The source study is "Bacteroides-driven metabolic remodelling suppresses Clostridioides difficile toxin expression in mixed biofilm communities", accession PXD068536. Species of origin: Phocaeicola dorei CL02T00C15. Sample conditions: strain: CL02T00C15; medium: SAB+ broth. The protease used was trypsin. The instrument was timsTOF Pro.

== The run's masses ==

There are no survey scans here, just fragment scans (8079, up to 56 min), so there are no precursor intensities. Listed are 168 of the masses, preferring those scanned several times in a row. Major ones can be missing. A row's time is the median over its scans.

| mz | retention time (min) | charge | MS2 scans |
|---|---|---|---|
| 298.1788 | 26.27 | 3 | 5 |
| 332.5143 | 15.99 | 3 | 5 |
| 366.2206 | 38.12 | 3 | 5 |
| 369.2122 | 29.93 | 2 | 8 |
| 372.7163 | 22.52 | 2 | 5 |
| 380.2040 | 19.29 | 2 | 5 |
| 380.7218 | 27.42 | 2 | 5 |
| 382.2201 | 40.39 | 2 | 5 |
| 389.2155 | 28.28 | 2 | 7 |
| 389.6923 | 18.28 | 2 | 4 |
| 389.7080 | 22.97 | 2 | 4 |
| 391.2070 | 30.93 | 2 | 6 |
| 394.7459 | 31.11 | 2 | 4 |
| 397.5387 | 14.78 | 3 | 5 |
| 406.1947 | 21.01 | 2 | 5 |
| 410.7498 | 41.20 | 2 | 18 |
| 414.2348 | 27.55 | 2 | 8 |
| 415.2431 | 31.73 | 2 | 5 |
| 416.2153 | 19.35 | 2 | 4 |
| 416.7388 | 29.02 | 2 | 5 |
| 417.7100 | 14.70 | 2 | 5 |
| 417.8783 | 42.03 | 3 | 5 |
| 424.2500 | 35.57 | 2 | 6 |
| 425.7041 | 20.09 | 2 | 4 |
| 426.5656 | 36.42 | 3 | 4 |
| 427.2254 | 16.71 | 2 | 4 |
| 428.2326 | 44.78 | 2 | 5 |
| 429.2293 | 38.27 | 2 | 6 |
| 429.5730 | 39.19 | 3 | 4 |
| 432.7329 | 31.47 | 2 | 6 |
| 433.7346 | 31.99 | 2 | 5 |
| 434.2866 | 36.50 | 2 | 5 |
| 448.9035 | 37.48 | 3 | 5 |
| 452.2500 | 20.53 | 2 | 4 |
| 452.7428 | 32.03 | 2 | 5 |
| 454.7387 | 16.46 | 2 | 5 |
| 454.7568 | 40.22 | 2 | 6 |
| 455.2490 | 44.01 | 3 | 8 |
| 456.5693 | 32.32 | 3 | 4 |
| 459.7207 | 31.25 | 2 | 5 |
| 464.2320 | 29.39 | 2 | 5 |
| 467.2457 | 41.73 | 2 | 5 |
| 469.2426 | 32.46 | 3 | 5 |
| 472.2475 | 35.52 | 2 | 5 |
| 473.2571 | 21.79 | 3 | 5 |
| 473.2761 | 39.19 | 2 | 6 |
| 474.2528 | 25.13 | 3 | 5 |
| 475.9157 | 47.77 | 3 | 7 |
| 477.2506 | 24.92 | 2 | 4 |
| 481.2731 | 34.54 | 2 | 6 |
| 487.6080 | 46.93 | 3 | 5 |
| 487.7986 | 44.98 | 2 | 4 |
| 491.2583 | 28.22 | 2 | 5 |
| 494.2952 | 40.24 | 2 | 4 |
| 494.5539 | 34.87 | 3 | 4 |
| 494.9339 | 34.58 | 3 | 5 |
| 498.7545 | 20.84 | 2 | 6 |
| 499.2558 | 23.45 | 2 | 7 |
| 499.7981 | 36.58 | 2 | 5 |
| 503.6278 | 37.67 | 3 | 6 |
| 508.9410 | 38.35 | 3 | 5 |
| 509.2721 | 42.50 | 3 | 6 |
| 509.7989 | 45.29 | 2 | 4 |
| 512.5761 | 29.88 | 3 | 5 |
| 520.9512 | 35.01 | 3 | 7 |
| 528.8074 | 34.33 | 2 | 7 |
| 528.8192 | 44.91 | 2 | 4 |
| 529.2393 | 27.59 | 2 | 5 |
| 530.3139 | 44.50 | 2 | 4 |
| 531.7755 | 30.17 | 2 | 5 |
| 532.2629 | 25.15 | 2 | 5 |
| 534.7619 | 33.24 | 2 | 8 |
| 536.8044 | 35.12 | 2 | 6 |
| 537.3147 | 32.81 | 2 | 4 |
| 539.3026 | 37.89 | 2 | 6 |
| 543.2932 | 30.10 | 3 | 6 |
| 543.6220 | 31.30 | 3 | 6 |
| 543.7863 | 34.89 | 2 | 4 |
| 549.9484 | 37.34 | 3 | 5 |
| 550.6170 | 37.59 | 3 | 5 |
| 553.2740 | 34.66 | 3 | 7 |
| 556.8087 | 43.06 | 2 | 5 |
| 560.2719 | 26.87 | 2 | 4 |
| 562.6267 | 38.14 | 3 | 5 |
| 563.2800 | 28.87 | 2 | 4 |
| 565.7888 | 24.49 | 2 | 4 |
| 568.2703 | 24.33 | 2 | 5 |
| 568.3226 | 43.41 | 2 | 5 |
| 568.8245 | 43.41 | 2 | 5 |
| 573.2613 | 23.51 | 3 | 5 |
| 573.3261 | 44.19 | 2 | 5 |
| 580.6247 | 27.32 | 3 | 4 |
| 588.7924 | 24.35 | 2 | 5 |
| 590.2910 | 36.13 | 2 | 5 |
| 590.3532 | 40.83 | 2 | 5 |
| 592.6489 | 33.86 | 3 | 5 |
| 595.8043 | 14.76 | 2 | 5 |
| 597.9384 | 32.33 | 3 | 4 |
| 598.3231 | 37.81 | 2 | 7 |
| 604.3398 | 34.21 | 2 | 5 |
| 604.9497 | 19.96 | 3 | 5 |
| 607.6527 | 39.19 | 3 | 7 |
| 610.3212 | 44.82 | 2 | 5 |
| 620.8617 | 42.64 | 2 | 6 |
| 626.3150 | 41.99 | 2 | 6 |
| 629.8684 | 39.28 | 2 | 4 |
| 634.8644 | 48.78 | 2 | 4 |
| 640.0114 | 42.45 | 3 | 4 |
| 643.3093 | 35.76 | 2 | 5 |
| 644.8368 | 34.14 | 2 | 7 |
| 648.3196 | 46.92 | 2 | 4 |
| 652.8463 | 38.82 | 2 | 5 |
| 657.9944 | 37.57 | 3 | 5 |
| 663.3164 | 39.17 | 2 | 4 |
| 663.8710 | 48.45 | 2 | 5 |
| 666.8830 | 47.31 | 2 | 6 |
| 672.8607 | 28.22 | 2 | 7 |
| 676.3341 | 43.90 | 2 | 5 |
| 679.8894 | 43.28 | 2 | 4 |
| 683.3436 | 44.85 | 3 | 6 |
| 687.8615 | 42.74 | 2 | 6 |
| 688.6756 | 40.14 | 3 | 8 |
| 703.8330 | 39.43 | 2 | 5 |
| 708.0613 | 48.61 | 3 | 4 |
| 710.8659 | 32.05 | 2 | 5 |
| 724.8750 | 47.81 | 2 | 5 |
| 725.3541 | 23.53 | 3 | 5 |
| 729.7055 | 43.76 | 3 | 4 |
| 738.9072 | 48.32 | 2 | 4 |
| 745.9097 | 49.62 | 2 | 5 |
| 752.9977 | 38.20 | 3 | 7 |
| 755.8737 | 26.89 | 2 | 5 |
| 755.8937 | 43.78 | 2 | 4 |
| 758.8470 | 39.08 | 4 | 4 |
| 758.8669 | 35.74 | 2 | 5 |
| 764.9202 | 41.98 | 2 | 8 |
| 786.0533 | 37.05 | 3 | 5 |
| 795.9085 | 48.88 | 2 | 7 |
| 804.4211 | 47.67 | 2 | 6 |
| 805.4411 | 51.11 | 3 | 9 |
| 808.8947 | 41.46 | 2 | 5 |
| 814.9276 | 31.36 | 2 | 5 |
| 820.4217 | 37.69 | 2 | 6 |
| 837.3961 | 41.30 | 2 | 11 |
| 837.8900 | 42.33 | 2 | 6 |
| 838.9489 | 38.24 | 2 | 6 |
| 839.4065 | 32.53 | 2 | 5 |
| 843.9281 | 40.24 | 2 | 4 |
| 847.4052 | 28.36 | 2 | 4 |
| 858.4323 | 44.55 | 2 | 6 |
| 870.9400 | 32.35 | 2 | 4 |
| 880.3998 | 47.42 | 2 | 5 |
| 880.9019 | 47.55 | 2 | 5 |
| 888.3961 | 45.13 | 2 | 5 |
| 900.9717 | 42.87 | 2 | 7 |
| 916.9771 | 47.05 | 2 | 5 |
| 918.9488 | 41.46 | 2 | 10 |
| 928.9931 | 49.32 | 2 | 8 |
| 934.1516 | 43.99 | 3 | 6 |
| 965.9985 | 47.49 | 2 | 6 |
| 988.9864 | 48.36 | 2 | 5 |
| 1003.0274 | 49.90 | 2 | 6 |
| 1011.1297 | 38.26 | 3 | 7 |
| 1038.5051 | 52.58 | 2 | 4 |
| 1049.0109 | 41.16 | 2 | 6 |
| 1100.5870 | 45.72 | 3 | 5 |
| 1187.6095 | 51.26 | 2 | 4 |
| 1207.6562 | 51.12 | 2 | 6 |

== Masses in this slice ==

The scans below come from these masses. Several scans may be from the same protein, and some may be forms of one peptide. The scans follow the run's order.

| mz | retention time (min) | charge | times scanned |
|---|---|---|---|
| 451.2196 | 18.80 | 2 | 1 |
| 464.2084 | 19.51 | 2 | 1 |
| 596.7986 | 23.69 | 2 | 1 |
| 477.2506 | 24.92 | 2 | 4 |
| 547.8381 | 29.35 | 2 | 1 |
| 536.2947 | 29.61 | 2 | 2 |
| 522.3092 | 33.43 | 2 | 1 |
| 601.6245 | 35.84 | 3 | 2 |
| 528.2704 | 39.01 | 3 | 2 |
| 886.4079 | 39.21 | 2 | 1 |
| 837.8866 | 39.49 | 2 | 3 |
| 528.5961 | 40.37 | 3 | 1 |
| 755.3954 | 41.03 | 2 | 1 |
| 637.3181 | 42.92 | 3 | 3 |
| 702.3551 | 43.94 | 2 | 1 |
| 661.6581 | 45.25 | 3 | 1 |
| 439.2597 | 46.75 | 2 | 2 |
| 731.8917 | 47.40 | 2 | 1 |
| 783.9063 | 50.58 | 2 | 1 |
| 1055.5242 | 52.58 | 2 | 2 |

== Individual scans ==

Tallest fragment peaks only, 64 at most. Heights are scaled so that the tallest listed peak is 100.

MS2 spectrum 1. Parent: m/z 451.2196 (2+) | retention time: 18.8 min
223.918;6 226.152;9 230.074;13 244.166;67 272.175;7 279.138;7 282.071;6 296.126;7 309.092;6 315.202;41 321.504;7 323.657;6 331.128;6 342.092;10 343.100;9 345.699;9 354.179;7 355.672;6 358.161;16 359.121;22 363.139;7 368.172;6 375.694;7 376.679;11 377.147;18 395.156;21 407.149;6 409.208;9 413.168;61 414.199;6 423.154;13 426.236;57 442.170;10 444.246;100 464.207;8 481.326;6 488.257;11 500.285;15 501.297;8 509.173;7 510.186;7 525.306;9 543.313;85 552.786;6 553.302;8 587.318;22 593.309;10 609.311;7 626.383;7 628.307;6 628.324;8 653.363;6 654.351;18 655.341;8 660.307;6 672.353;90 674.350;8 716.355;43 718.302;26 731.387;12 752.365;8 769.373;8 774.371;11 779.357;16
What each peak is: 230.074: b2+, 244.166: y2+, 315.202: y3+, 331.128: a3+, 342.092: b3-NH3+, 358.161: int EVE, 359.121: b3+, 426.236: y4-H2O+, 444.246: y4+, 525.306: y5-H2O+, 543.313: y5+, 654.351: y6-H2O+, 672.353: y6+, 769.373: y7-NH3+
Interpretation: DNEVEAPK [0.99]

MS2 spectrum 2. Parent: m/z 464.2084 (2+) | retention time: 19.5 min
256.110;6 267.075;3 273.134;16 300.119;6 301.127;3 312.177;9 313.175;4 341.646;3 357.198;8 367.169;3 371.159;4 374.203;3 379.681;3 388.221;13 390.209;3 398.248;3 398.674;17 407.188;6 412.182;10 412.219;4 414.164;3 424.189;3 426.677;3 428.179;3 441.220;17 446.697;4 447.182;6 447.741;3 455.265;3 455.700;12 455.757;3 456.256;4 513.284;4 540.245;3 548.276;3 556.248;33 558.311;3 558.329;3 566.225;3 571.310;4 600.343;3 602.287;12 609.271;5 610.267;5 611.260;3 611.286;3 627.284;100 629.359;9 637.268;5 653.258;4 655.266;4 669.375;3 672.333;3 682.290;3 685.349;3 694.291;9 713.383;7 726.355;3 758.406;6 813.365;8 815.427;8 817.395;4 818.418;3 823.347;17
What each peak is: no ion series assigned
Interpretation: none found

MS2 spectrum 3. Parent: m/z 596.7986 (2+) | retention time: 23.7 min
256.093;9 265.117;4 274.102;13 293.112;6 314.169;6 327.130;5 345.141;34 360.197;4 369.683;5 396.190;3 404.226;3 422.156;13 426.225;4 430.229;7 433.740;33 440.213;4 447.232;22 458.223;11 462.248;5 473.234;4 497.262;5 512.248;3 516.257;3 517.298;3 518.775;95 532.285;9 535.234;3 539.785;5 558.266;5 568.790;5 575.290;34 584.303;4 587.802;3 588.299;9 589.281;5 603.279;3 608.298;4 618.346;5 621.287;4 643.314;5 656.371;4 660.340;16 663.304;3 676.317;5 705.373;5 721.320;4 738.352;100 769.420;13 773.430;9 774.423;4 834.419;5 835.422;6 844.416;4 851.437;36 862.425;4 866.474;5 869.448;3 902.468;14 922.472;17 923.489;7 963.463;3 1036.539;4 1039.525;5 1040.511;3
What each peak is: 473.234: y9-H2O++, 517.298: y5+, 618.346: y6+, 705.373: y7+, 834.419: y8+, 835.422: y8+ M+1, 963.463: y9+
Interpretation: EVEESTDAALK via the M+1 peak [0.75]; else other [0.25]

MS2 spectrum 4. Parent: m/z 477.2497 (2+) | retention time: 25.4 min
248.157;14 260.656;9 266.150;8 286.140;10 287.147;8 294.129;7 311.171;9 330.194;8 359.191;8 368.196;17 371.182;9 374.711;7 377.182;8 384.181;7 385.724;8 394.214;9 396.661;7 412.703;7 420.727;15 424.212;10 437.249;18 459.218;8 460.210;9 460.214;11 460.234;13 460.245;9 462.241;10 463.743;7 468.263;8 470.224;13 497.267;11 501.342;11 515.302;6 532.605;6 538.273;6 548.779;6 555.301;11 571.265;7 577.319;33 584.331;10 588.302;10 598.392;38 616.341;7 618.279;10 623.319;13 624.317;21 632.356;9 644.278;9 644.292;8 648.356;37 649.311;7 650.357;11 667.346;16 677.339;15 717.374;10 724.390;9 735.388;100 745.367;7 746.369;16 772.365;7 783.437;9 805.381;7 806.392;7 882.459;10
What each peak is: 248.157: y2+, 359.191: y3-H2O+, 368.196: y7++, 377.182: b4+, 577.319: y5+, 648.356: y6+, 717.374: y7-H2O+, 735.388: y7+, 882.459: y8+
Interpretation: AFSAVTETK [0.99]

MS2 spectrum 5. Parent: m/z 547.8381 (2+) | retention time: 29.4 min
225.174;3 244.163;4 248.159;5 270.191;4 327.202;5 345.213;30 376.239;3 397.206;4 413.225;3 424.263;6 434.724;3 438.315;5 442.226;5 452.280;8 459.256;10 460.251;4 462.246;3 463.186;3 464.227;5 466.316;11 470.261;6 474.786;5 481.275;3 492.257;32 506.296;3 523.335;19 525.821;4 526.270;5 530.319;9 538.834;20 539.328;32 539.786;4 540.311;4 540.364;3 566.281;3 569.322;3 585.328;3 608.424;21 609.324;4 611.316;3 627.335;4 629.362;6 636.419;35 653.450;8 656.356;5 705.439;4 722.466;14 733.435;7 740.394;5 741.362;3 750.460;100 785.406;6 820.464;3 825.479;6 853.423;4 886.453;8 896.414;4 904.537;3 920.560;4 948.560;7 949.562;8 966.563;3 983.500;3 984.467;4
What each peak is: 248.159: y2+, 270.191: b2+, 327.202: y3-H2O+, 345.213: y3+, 424.263: b8++, 438.315: a4+, 442.226: y4-NH3+, 459.256: y4+, 466.316: b4+, 474.786: b9++, 481.275: int PVGLN, 523.335: b5+, 538.834: parent-H2O++, 539.328: parent-NH3++, 608.424: a6+, 629.362: y6+, 636.419: b6+, 722.466: a7+, 733.435: b7-NH3+, 750.460: b7+, 825.479: y8+, 920.560: y9-H2O+, 948.560: b9+, 949.562: b9+ M+1
Interpretation: RIPVGLNPTK [0.99]

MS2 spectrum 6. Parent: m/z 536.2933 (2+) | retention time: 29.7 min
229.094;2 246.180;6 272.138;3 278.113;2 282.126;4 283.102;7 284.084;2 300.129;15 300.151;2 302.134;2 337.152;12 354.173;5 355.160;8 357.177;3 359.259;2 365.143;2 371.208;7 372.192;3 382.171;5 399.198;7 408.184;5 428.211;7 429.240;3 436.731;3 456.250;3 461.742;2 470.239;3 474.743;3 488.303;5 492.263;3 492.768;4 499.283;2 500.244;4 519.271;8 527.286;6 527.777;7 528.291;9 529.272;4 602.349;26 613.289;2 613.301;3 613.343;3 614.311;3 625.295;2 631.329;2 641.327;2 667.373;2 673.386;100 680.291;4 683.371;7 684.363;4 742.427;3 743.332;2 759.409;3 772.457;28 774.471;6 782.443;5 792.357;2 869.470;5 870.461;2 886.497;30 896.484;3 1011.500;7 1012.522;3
What each peak is: 229.094: int NN, 246.180: y2+, 272.138: a3+, 283.102: b3-NH3+, 300.129: b3+, 357.177: int NEL, 382.171: b4-NH3+, 399.198: b4+, 428.211: int ANEL, 470.239: b5+, 488.303: y4+, 492.263: y9-NH3++, 527.286: parent-H2O++, 527.777: parent-NH3++, 602.349: y5+, 673.386: y6+, 772.457: y7+, 869.470: y8-NH3+, 886.497: y8+
Interpretation: ANNVANELVK [0.99]

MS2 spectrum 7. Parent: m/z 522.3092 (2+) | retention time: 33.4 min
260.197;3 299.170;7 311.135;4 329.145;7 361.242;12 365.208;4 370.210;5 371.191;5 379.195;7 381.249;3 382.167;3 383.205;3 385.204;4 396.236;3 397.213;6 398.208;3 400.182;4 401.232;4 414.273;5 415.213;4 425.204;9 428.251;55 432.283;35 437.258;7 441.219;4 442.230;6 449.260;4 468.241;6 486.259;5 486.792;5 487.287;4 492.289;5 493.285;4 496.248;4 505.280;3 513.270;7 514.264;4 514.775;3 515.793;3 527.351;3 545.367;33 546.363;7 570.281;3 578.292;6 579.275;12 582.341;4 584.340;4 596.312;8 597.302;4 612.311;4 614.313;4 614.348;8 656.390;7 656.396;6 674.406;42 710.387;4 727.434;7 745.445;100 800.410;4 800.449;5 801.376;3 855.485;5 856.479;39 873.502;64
What each peak is: 260.197: y2+, 299.170: b3+, 311.135: int QAE-H2O, 329.145: int QAE, 361.242: y3+, 370.210: b4+, 414.273: y4-H2O+, 428.251: y8-H2O++, 432.283: y4+, 437.258: y8++, 442.230: int QAEI, 486.792: y9++, 527.351: y5-H2O+, 545.367: y5+, 656.396: y6-H2O+, 674.406: y6+, 727.434: y7-H2O+, 745.445: y7+, 855.485: y8-H2O+, 856.479: y8-NH3+, 873.502: y8+
Interpretation: AVQAEIATLK [0.99]

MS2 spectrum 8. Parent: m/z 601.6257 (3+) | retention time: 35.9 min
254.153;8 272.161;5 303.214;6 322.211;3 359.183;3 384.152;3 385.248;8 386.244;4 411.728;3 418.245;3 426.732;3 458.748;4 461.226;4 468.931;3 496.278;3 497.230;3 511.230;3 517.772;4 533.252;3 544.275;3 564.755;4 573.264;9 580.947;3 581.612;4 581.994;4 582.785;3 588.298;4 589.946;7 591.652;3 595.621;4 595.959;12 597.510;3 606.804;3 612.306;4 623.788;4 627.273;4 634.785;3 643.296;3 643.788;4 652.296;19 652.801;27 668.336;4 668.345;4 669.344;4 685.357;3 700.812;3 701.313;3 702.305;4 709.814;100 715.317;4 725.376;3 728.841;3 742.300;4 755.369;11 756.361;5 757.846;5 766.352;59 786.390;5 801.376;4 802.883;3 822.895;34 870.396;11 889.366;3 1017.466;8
What each peak is: 254.153: b3-H2O+, 272.161: b3+, 303.214: y2+, 385.248: b4+, 418.245: y3+, 564.755: y9-NH3++, 573.264: y9++, 595.621: parent-H2O+++, 623.788: y10++, 643.296: y11-H2O++, 643.788: y11-NH3++, 652.296: y11++, 652.801: y11++ M+1, 668.336: y5+, 700.812: y12-H2O++, 701.313: y12-H2O++ M+1, 709.814: y12++, 755.369: y6+, 757.846: y13-NH3++, 766.352: y13++, 786.390: b8+, 822.895: y14++, 870.396: y7+, 1017.466: y8+
Interpretation: GTLIDGTQFDSSYDRK [0.99]

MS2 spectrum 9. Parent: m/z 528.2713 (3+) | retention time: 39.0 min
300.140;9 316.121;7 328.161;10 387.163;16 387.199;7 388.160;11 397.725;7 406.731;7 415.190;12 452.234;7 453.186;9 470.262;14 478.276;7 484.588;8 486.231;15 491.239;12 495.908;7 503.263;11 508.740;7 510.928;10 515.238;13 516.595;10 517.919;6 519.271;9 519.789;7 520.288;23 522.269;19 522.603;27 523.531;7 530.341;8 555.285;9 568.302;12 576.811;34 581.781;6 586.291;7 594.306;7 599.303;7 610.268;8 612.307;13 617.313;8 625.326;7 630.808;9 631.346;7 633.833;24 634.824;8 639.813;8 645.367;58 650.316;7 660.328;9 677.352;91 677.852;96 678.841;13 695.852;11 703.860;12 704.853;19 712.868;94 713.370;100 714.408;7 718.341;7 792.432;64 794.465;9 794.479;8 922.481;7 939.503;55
What each peak is: 328.161: int NNV, 387.163: int ASNN, 415.190: int SNNV, 470.262: y7++, 519.789: y8++, 522.269: parent-H2O+++, 522.603: parent-H2O+++ M+1, 530.341: y4+, 568.302: y9-NH3++, 576.811: y9++, 625.326: y10-NH3++, 633.833: y10++, 645.367: y5+, 677.352: y11++, 677.852: y11++ M+1, 703.860: y12-H2O++, 704.853: b13++, 712.868: y12++, 713.370: y12++ M+1, 792.432: y6+, 922.481: y7-NH3+, 939.503: y7+
Interpretation: GTASNNVFFDINKR [0.99]

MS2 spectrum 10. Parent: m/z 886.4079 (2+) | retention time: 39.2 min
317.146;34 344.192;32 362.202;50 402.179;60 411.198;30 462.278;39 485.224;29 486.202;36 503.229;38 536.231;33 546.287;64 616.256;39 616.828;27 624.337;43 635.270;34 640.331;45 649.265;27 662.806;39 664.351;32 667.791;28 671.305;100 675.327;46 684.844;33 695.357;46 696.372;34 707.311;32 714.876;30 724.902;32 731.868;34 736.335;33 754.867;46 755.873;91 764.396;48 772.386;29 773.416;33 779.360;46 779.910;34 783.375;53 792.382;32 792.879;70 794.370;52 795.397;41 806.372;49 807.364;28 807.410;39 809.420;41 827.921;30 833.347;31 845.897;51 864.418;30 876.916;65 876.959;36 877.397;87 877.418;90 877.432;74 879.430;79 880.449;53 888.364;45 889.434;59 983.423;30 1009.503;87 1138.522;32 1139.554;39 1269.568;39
What each peak is: 344.192: y3-H2O+, 362.202: y3+, 402.179: b4+, 485.224: b5-H2O+, 486.202: b5-NH3+, 503.229: b5+, 616.256: b6-H2O+, 624.337: y5+, 783.375: y14-H2O++, 792.382: y14++, 809.420: y7+, 877.397: parent-H2O++, 880.449: y8+, 1009.503: y9+, 1138.522: y10+, 1269.568: y11+
Interpretation: GMNVTMEEANAYVQSK [0.99]

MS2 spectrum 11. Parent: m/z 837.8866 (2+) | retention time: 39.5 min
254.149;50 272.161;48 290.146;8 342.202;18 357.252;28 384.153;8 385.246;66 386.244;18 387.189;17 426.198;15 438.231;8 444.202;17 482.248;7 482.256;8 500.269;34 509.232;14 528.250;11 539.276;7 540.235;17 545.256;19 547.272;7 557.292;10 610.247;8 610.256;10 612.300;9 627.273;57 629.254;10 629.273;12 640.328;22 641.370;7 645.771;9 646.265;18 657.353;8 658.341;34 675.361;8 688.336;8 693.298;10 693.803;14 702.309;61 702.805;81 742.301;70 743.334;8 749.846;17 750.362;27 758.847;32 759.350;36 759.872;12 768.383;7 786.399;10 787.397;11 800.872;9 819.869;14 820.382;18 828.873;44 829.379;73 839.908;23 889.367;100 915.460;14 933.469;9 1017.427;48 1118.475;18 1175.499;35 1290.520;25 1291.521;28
Relative to scan 8, this peptide measures about 128.10 Da lighter. Shared peaks include that scan's b3+, b4+ and b8+. Moved by the same mass: that scan's y3+ to 290.146 (y2+ here), y5+ to 540.235 (y4+ here), y6+ to 627.273 (y5+ here), y7+ to 742.301 (y6+ here), y8+ to 889.367 (y7+ here).
What each peak is: 254.149: b3-H2O+, 272.161: b3+, 290.146: y2+, 342.202: int LID, 357.252: a4+, 385.246: b4+, 387.189: int IDGT, 482.256: b5-H2O+, 500.269: b5+, 539.276: b6-H2O+, 540.235: y4+, 557.292: b6+, 610.247: y5-NH3+, 627.273: y5+, 640.328: b7-H2O+, 645.771: y11++, 658.341: b7+, 693.298: y12-H2O++, 693.803: y12-H2O++ M+1, 702.309: y12++, 702.805: y12++ M+1, 742.301: y6+, 749.846: y13-H2O++, 758.847: y13++, 759.350: y13++ M+1, 768.383: b8-H2O+, 786.399: b8+, 828.873: parent-H2O++, 829.379: parent-NH3++, 889.367: y7+, 915.460: b9-H2O+, 933.469: b9+, 1017.427: y8+, 1118.475: y9+, 1175.499: y10+, 1290.520: y11+, 1291.521: y11+ M+1
Interpretation: GTLIDGTQFDSSYDR [0.99]

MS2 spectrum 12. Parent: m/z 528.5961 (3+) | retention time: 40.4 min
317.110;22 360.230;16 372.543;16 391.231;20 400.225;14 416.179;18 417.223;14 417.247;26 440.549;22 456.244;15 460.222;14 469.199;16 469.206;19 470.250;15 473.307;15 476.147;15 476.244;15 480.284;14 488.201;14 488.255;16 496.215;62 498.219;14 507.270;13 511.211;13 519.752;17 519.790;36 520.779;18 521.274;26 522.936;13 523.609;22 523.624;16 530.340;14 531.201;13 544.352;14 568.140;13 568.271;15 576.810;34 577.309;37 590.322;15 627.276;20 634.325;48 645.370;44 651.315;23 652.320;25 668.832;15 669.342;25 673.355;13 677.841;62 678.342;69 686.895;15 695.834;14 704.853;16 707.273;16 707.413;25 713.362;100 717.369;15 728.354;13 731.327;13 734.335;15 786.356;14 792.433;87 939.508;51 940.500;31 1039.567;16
Compared with scan 9, the neutral mass is about 0.97 Da heavier. The peaks in common include scan 9's y4+, y5+, y6+, y7+, y7++ and y8++. Moved by the same mass, divided by the ion's charge: that scan's y9++ to 577.309, y10++ to 634.325, y11++ to 677.841, y12++ to 713.362.
What each peak is: 317.110: int SNN[Deamidated], 400.225: y3-NH3+, 416.179: int SNN[Deamidated]V, 470.250: y7++, 519.790: y8++, 530.340: y4+, 577.309: y9++, 627.276: b7-H2O+, 634.325: y10++, 645.370: y5+, 668.832: y11-H2O++, 677.841: y11++, 678.342: y11++ M+1, 704.853: y12-NH3++, 713.362: y12++, 792.433: y6+, 939.508: y7+
Interpretation: GTASNN[Deamidated]VFFDINKR [0.60]; else GTASN[Deamidated]NVFFDINKR [0.35]

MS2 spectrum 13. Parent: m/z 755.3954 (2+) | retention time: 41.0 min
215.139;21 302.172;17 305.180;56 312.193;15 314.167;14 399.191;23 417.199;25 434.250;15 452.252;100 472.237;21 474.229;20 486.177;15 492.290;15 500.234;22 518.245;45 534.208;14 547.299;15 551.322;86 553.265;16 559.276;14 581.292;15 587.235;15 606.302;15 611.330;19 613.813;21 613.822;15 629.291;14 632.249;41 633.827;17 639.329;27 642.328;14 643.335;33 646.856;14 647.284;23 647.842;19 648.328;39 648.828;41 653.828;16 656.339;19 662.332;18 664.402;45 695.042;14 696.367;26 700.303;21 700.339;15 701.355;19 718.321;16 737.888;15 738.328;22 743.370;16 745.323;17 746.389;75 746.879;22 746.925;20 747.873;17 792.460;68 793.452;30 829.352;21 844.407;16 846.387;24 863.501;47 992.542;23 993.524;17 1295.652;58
What each peak is: 215.139: b2+, 302.172: b3+, 305.180: y3+, 399.191: b4-H2O+, 417.199: b4+, 452.252: y4+, 500.234: b5-H2O+, 518.245: b5+, 547.299: y10++, 551.322: y5+, 639.329: y12-H2O++, 647.284: b6+, 648.328: y12++, 648.828: y12++ M+1, 664.402: y6+, 718.321: b7+, 746.389: parent-H2O++, 746.879: parent-NH3++, 792.460: y7+, 829.352: b8-NH3+, 846.387: b8+, 863.501: y8+, 992.542: y9+, 1295.652: y12+
Interpretation: TISDTEAQIVFTGK [0.99]

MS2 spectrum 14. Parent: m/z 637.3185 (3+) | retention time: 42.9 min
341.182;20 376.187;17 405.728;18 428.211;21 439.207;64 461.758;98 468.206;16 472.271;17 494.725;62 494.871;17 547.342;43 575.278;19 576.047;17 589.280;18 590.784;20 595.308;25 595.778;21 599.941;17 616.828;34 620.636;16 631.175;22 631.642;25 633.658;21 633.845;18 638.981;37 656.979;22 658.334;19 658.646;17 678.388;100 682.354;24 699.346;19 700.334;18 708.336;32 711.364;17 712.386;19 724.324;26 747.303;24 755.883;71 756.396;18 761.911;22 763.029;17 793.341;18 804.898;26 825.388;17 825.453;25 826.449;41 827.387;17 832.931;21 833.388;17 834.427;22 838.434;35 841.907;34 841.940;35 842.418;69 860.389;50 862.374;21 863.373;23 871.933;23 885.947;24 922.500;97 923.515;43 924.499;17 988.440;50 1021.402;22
What each peak is: 461.758: y8++, 494.725: b8++, 547.342: y5+, 631.642: parent-NH3+++, 678.388: y6+, 724.324: b12-NH3++, 825.453: y7+, 833.388: y14-NH3++, 841.907: y14++, 860.389: b7+, 922.500: y8+, 988.440: b8+
Interpretation: LNMKEEDQPFMTVSLK [0.90]

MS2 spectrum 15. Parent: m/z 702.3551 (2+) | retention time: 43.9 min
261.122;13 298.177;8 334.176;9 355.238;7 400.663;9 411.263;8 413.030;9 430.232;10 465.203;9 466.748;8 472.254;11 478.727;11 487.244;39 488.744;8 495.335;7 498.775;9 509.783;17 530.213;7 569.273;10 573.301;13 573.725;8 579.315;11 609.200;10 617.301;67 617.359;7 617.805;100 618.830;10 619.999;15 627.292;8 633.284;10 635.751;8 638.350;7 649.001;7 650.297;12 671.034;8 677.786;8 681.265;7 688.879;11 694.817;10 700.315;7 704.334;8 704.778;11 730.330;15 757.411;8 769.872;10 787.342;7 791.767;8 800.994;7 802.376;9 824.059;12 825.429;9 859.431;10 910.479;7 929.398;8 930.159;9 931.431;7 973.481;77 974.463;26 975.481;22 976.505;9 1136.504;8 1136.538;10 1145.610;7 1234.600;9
What each peak is: no ion series assigned
Interpretation: unknown

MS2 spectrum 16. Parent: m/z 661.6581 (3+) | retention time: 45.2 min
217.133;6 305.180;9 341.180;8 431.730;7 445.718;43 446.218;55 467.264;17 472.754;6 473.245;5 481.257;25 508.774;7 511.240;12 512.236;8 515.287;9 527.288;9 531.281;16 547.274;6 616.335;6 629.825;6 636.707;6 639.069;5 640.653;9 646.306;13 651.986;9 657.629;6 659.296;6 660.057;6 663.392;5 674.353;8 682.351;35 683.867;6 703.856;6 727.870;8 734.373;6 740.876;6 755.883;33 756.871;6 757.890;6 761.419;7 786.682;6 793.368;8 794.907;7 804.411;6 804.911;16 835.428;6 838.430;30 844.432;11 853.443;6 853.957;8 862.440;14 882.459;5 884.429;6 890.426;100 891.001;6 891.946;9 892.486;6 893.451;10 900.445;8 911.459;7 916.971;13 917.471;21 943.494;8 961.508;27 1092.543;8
What each peak is: no ion series assigned
Interpretation: unidentified

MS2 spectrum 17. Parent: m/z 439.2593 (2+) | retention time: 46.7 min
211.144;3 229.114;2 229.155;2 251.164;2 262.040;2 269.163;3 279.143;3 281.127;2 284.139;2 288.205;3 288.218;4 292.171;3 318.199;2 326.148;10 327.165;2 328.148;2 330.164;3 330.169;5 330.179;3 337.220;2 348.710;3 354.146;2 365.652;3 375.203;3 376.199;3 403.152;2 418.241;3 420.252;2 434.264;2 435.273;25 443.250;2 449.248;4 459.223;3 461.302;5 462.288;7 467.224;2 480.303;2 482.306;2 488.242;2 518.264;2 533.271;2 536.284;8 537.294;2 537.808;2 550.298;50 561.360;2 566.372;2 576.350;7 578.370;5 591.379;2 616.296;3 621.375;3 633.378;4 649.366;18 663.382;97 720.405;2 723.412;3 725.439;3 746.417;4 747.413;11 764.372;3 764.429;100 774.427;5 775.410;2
What each peak is: 288.205: y2+, 330.164: b3+, 418.241: y3-NH3+, 435.273: y3+, 443.250: b4+, 663.382: y5+, 746.417: y6-H2O+, 747.413: y6-NH3+, 764.429: y6+
Interpretation: LTDLFLR [0.95]

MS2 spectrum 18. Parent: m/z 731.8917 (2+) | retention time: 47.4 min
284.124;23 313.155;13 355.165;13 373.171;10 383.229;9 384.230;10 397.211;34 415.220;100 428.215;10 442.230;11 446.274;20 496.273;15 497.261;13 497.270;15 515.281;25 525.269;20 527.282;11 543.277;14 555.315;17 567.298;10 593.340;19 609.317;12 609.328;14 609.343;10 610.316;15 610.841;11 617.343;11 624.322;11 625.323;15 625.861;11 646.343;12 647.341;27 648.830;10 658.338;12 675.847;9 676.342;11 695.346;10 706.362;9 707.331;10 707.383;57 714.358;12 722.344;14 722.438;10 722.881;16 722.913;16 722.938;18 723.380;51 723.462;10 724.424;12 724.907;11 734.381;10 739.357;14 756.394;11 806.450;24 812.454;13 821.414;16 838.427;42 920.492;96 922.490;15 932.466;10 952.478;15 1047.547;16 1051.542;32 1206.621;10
What each peak is: 373.171: b4+, 446.274: y4+, 515.281: a6+, 525.269: b6-H2O+, 543.277: b6+, 593.340: y5+, 707.383: y6+, 722.881: parent-H2O++, 723.380: parent-NH3++, 739.357: b8-NH3+, 756.394: b8+, 806.450: y7+, 920.492: y8+
Interpretation: GSLDGINVNFTGIR [0.85]; else GTLDGVNVNFTGIR [0.05]

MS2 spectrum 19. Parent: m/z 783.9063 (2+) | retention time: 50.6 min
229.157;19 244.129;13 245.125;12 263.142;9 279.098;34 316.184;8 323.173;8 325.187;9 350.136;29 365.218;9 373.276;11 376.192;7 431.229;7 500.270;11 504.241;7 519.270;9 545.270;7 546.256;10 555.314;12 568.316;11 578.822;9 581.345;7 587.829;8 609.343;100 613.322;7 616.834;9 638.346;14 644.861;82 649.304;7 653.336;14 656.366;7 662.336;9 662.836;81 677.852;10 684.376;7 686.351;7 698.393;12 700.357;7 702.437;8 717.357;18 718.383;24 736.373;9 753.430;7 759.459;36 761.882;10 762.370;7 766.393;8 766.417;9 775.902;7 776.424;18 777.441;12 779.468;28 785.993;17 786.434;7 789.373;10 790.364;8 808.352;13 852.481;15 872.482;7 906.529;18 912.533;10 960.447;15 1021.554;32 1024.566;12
What each peak is: 279.098: b2+, 350.136: b3+, 546.256: b5+, 609.343: y11++, 644.861: y12++, 702.437: y6+, 759.459: y7+, 808.352: b7+, 906.529: y8+, 1021.554: y9+
Interpretation: YDAPVDFGSEILLK [0.99]

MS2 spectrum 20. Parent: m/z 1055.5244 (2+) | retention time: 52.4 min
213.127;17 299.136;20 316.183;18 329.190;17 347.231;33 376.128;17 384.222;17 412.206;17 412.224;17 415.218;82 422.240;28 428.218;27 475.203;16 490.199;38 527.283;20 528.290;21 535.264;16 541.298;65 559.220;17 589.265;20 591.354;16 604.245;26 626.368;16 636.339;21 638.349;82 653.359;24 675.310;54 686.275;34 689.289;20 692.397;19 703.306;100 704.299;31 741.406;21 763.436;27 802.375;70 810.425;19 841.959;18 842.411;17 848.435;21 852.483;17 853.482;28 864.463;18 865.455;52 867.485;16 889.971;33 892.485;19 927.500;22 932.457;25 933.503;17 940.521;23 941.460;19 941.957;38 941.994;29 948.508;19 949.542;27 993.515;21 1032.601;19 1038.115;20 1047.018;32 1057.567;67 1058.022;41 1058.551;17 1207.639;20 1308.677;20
What each peak is: 347.231: y3+, 376.128: int NM[Oxidation]N, 415.218: int VVTD, 490.199: b4+, 591.354: y5+, 604.245: b5+, 675.310: a6+, 686.275: b6-NH3+, 692.397: y6+, 703.306: b6+, 763.436: y7+, 802.375: b7+, 892.485: y8+, 932.457: y17-H2O++, 941.460: y17++, 941.957: y17++ M+1, 993.515: y9+, 1047.018: parent-NH3++, 1207.639: y11+, 1308.677: y12+
Interpretation: IDNM[Oxidation]NVVTDVTEATLMTVK [0.99]

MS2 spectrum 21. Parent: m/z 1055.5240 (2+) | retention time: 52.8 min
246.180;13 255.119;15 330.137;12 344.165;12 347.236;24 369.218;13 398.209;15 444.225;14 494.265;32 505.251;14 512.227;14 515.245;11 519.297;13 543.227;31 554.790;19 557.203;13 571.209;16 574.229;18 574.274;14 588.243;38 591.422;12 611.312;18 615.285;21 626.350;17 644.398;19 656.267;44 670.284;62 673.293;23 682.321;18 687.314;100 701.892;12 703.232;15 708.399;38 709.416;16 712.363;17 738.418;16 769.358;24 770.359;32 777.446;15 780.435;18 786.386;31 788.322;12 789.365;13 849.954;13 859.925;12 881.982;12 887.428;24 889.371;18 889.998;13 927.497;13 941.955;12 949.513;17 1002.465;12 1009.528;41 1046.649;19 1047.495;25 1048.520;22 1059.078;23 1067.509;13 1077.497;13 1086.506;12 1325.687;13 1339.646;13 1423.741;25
What each peak is: 246.180: y2+, 494.265: y4+, 554.790: y10++, 571.209: b5-NH3+, 588.243: b5+, 644.398: y6-CH4SO+, 670.284: b6-NH3+, 687.314: b6+, 708.399: y6+, 712.363: y13++, 769.358: b7-NH3+, 786.386: b7+, 887.428: b8+, 1002.465: b9+, 1009.528: y9+, 1423.741: y13+
Interpretation: IDNMNVVTDVTEATLM[Oxidation]TVK [0.99]

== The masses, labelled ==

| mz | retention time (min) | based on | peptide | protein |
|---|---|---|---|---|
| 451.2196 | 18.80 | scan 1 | DNEVEAPK | Cell surface protein (A0A5M5ZN80) |
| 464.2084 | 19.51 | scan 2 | unassigned | - |
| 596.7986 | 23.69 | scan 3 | EVEESTDAALK via the M+1 peak (uncertain) | Cell surface protein (A0A5M5ZN80), if the peptide is right |
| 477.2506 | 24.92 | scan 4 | AFSAVTETK | Cell surface protein (A0A5M5ZN80) |
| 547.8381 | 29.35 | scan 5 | RIPVGLNPTK | YncE family protein (A0AB35C4J6) |
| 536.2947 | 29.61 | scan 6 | ANNVANELVK | Membrane protein (A0AA37KBU9) |
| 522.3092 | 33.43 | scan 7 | AVQAEIATLK | Cell surface protein (A0A5M5ZN80) |
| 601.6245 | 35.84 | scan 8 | GTLIDGTQFDSSYDRK | Peptidyl-prolyl cis-trans isomerase (A0A5C6KBL2) |
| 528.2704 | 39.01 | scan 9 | GTASNNVFFDINKR | YncE family protein (A0AB35C4J6) |
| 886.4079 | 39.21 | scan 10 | GMNVTMEEANAYVQSK | Peptidyl-prolyl cis-trans isomerase (A0A5C6KBL2) |
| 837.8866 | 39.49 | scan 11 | GTLIDGTQFDSSYDR | Peptidyl-prolyl cis-trans isomerase (A0A5C6KBL2) |
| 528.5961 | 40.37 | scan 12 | GTASNN[Deamidated]VFFDINKR (site uncertain) | YncE family protein (A0AB35C4J6) |
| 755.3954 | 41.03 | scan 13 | TISDTEAQIVFTGK | Thiol:disulfide interchange protein (A0A5C6KT68) |
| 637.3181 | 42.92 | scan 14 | LNMKEEDQPFMTVSLK | Biopolymer transporter ExbD (A0A076J5A3) |
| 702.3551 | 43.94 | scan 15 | unassigned | - |
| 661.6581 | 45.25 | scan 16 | unassigned | - |
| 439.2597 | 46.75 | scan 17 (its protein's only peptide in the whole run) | LTDLFLR | TonB family protein (A0A5M5ZNP7) (rests on one peptide) |
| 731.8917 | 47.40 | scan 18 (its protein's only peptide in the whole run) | GSLDGINVNFTGIR | Uncharacterized protein (A0A858XNQ6) (rests on one peptide) |
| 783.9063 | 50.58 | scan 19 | YDAPVDFGSEILLK | Ferritin (A0AB35CD09) |
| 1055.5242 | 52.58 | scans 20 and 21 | IDNM[Oxidation]NVVTDVTEATLMTVK | YncE family protein (A0AB35C4J6) |

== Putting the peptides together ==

- Scans 1, 4 and 7: 3 peptides of Cell surface protein (F2Y61_22950, A0A5M5ZN80). These scans cover residues 108-117, 270-278 and 401-408 of its 893 residues. Scan 3 may belong here too.
- Scans 5, 9, 12, 20 and 21: 3 peptides of YncE family protein (KSU80_04200, A0AB35C4J6). These scans cover residues 82-95, 227-236 and 263-281 of its 380 residues.
- Scans 8, 10 and 11: 3 peptides of Peptidyl-prolyl cis-trans isomerase (FSA04_17725, A0A5C6KBL2). These scans cover residues 131-146 and 211-226 of its 288 residues.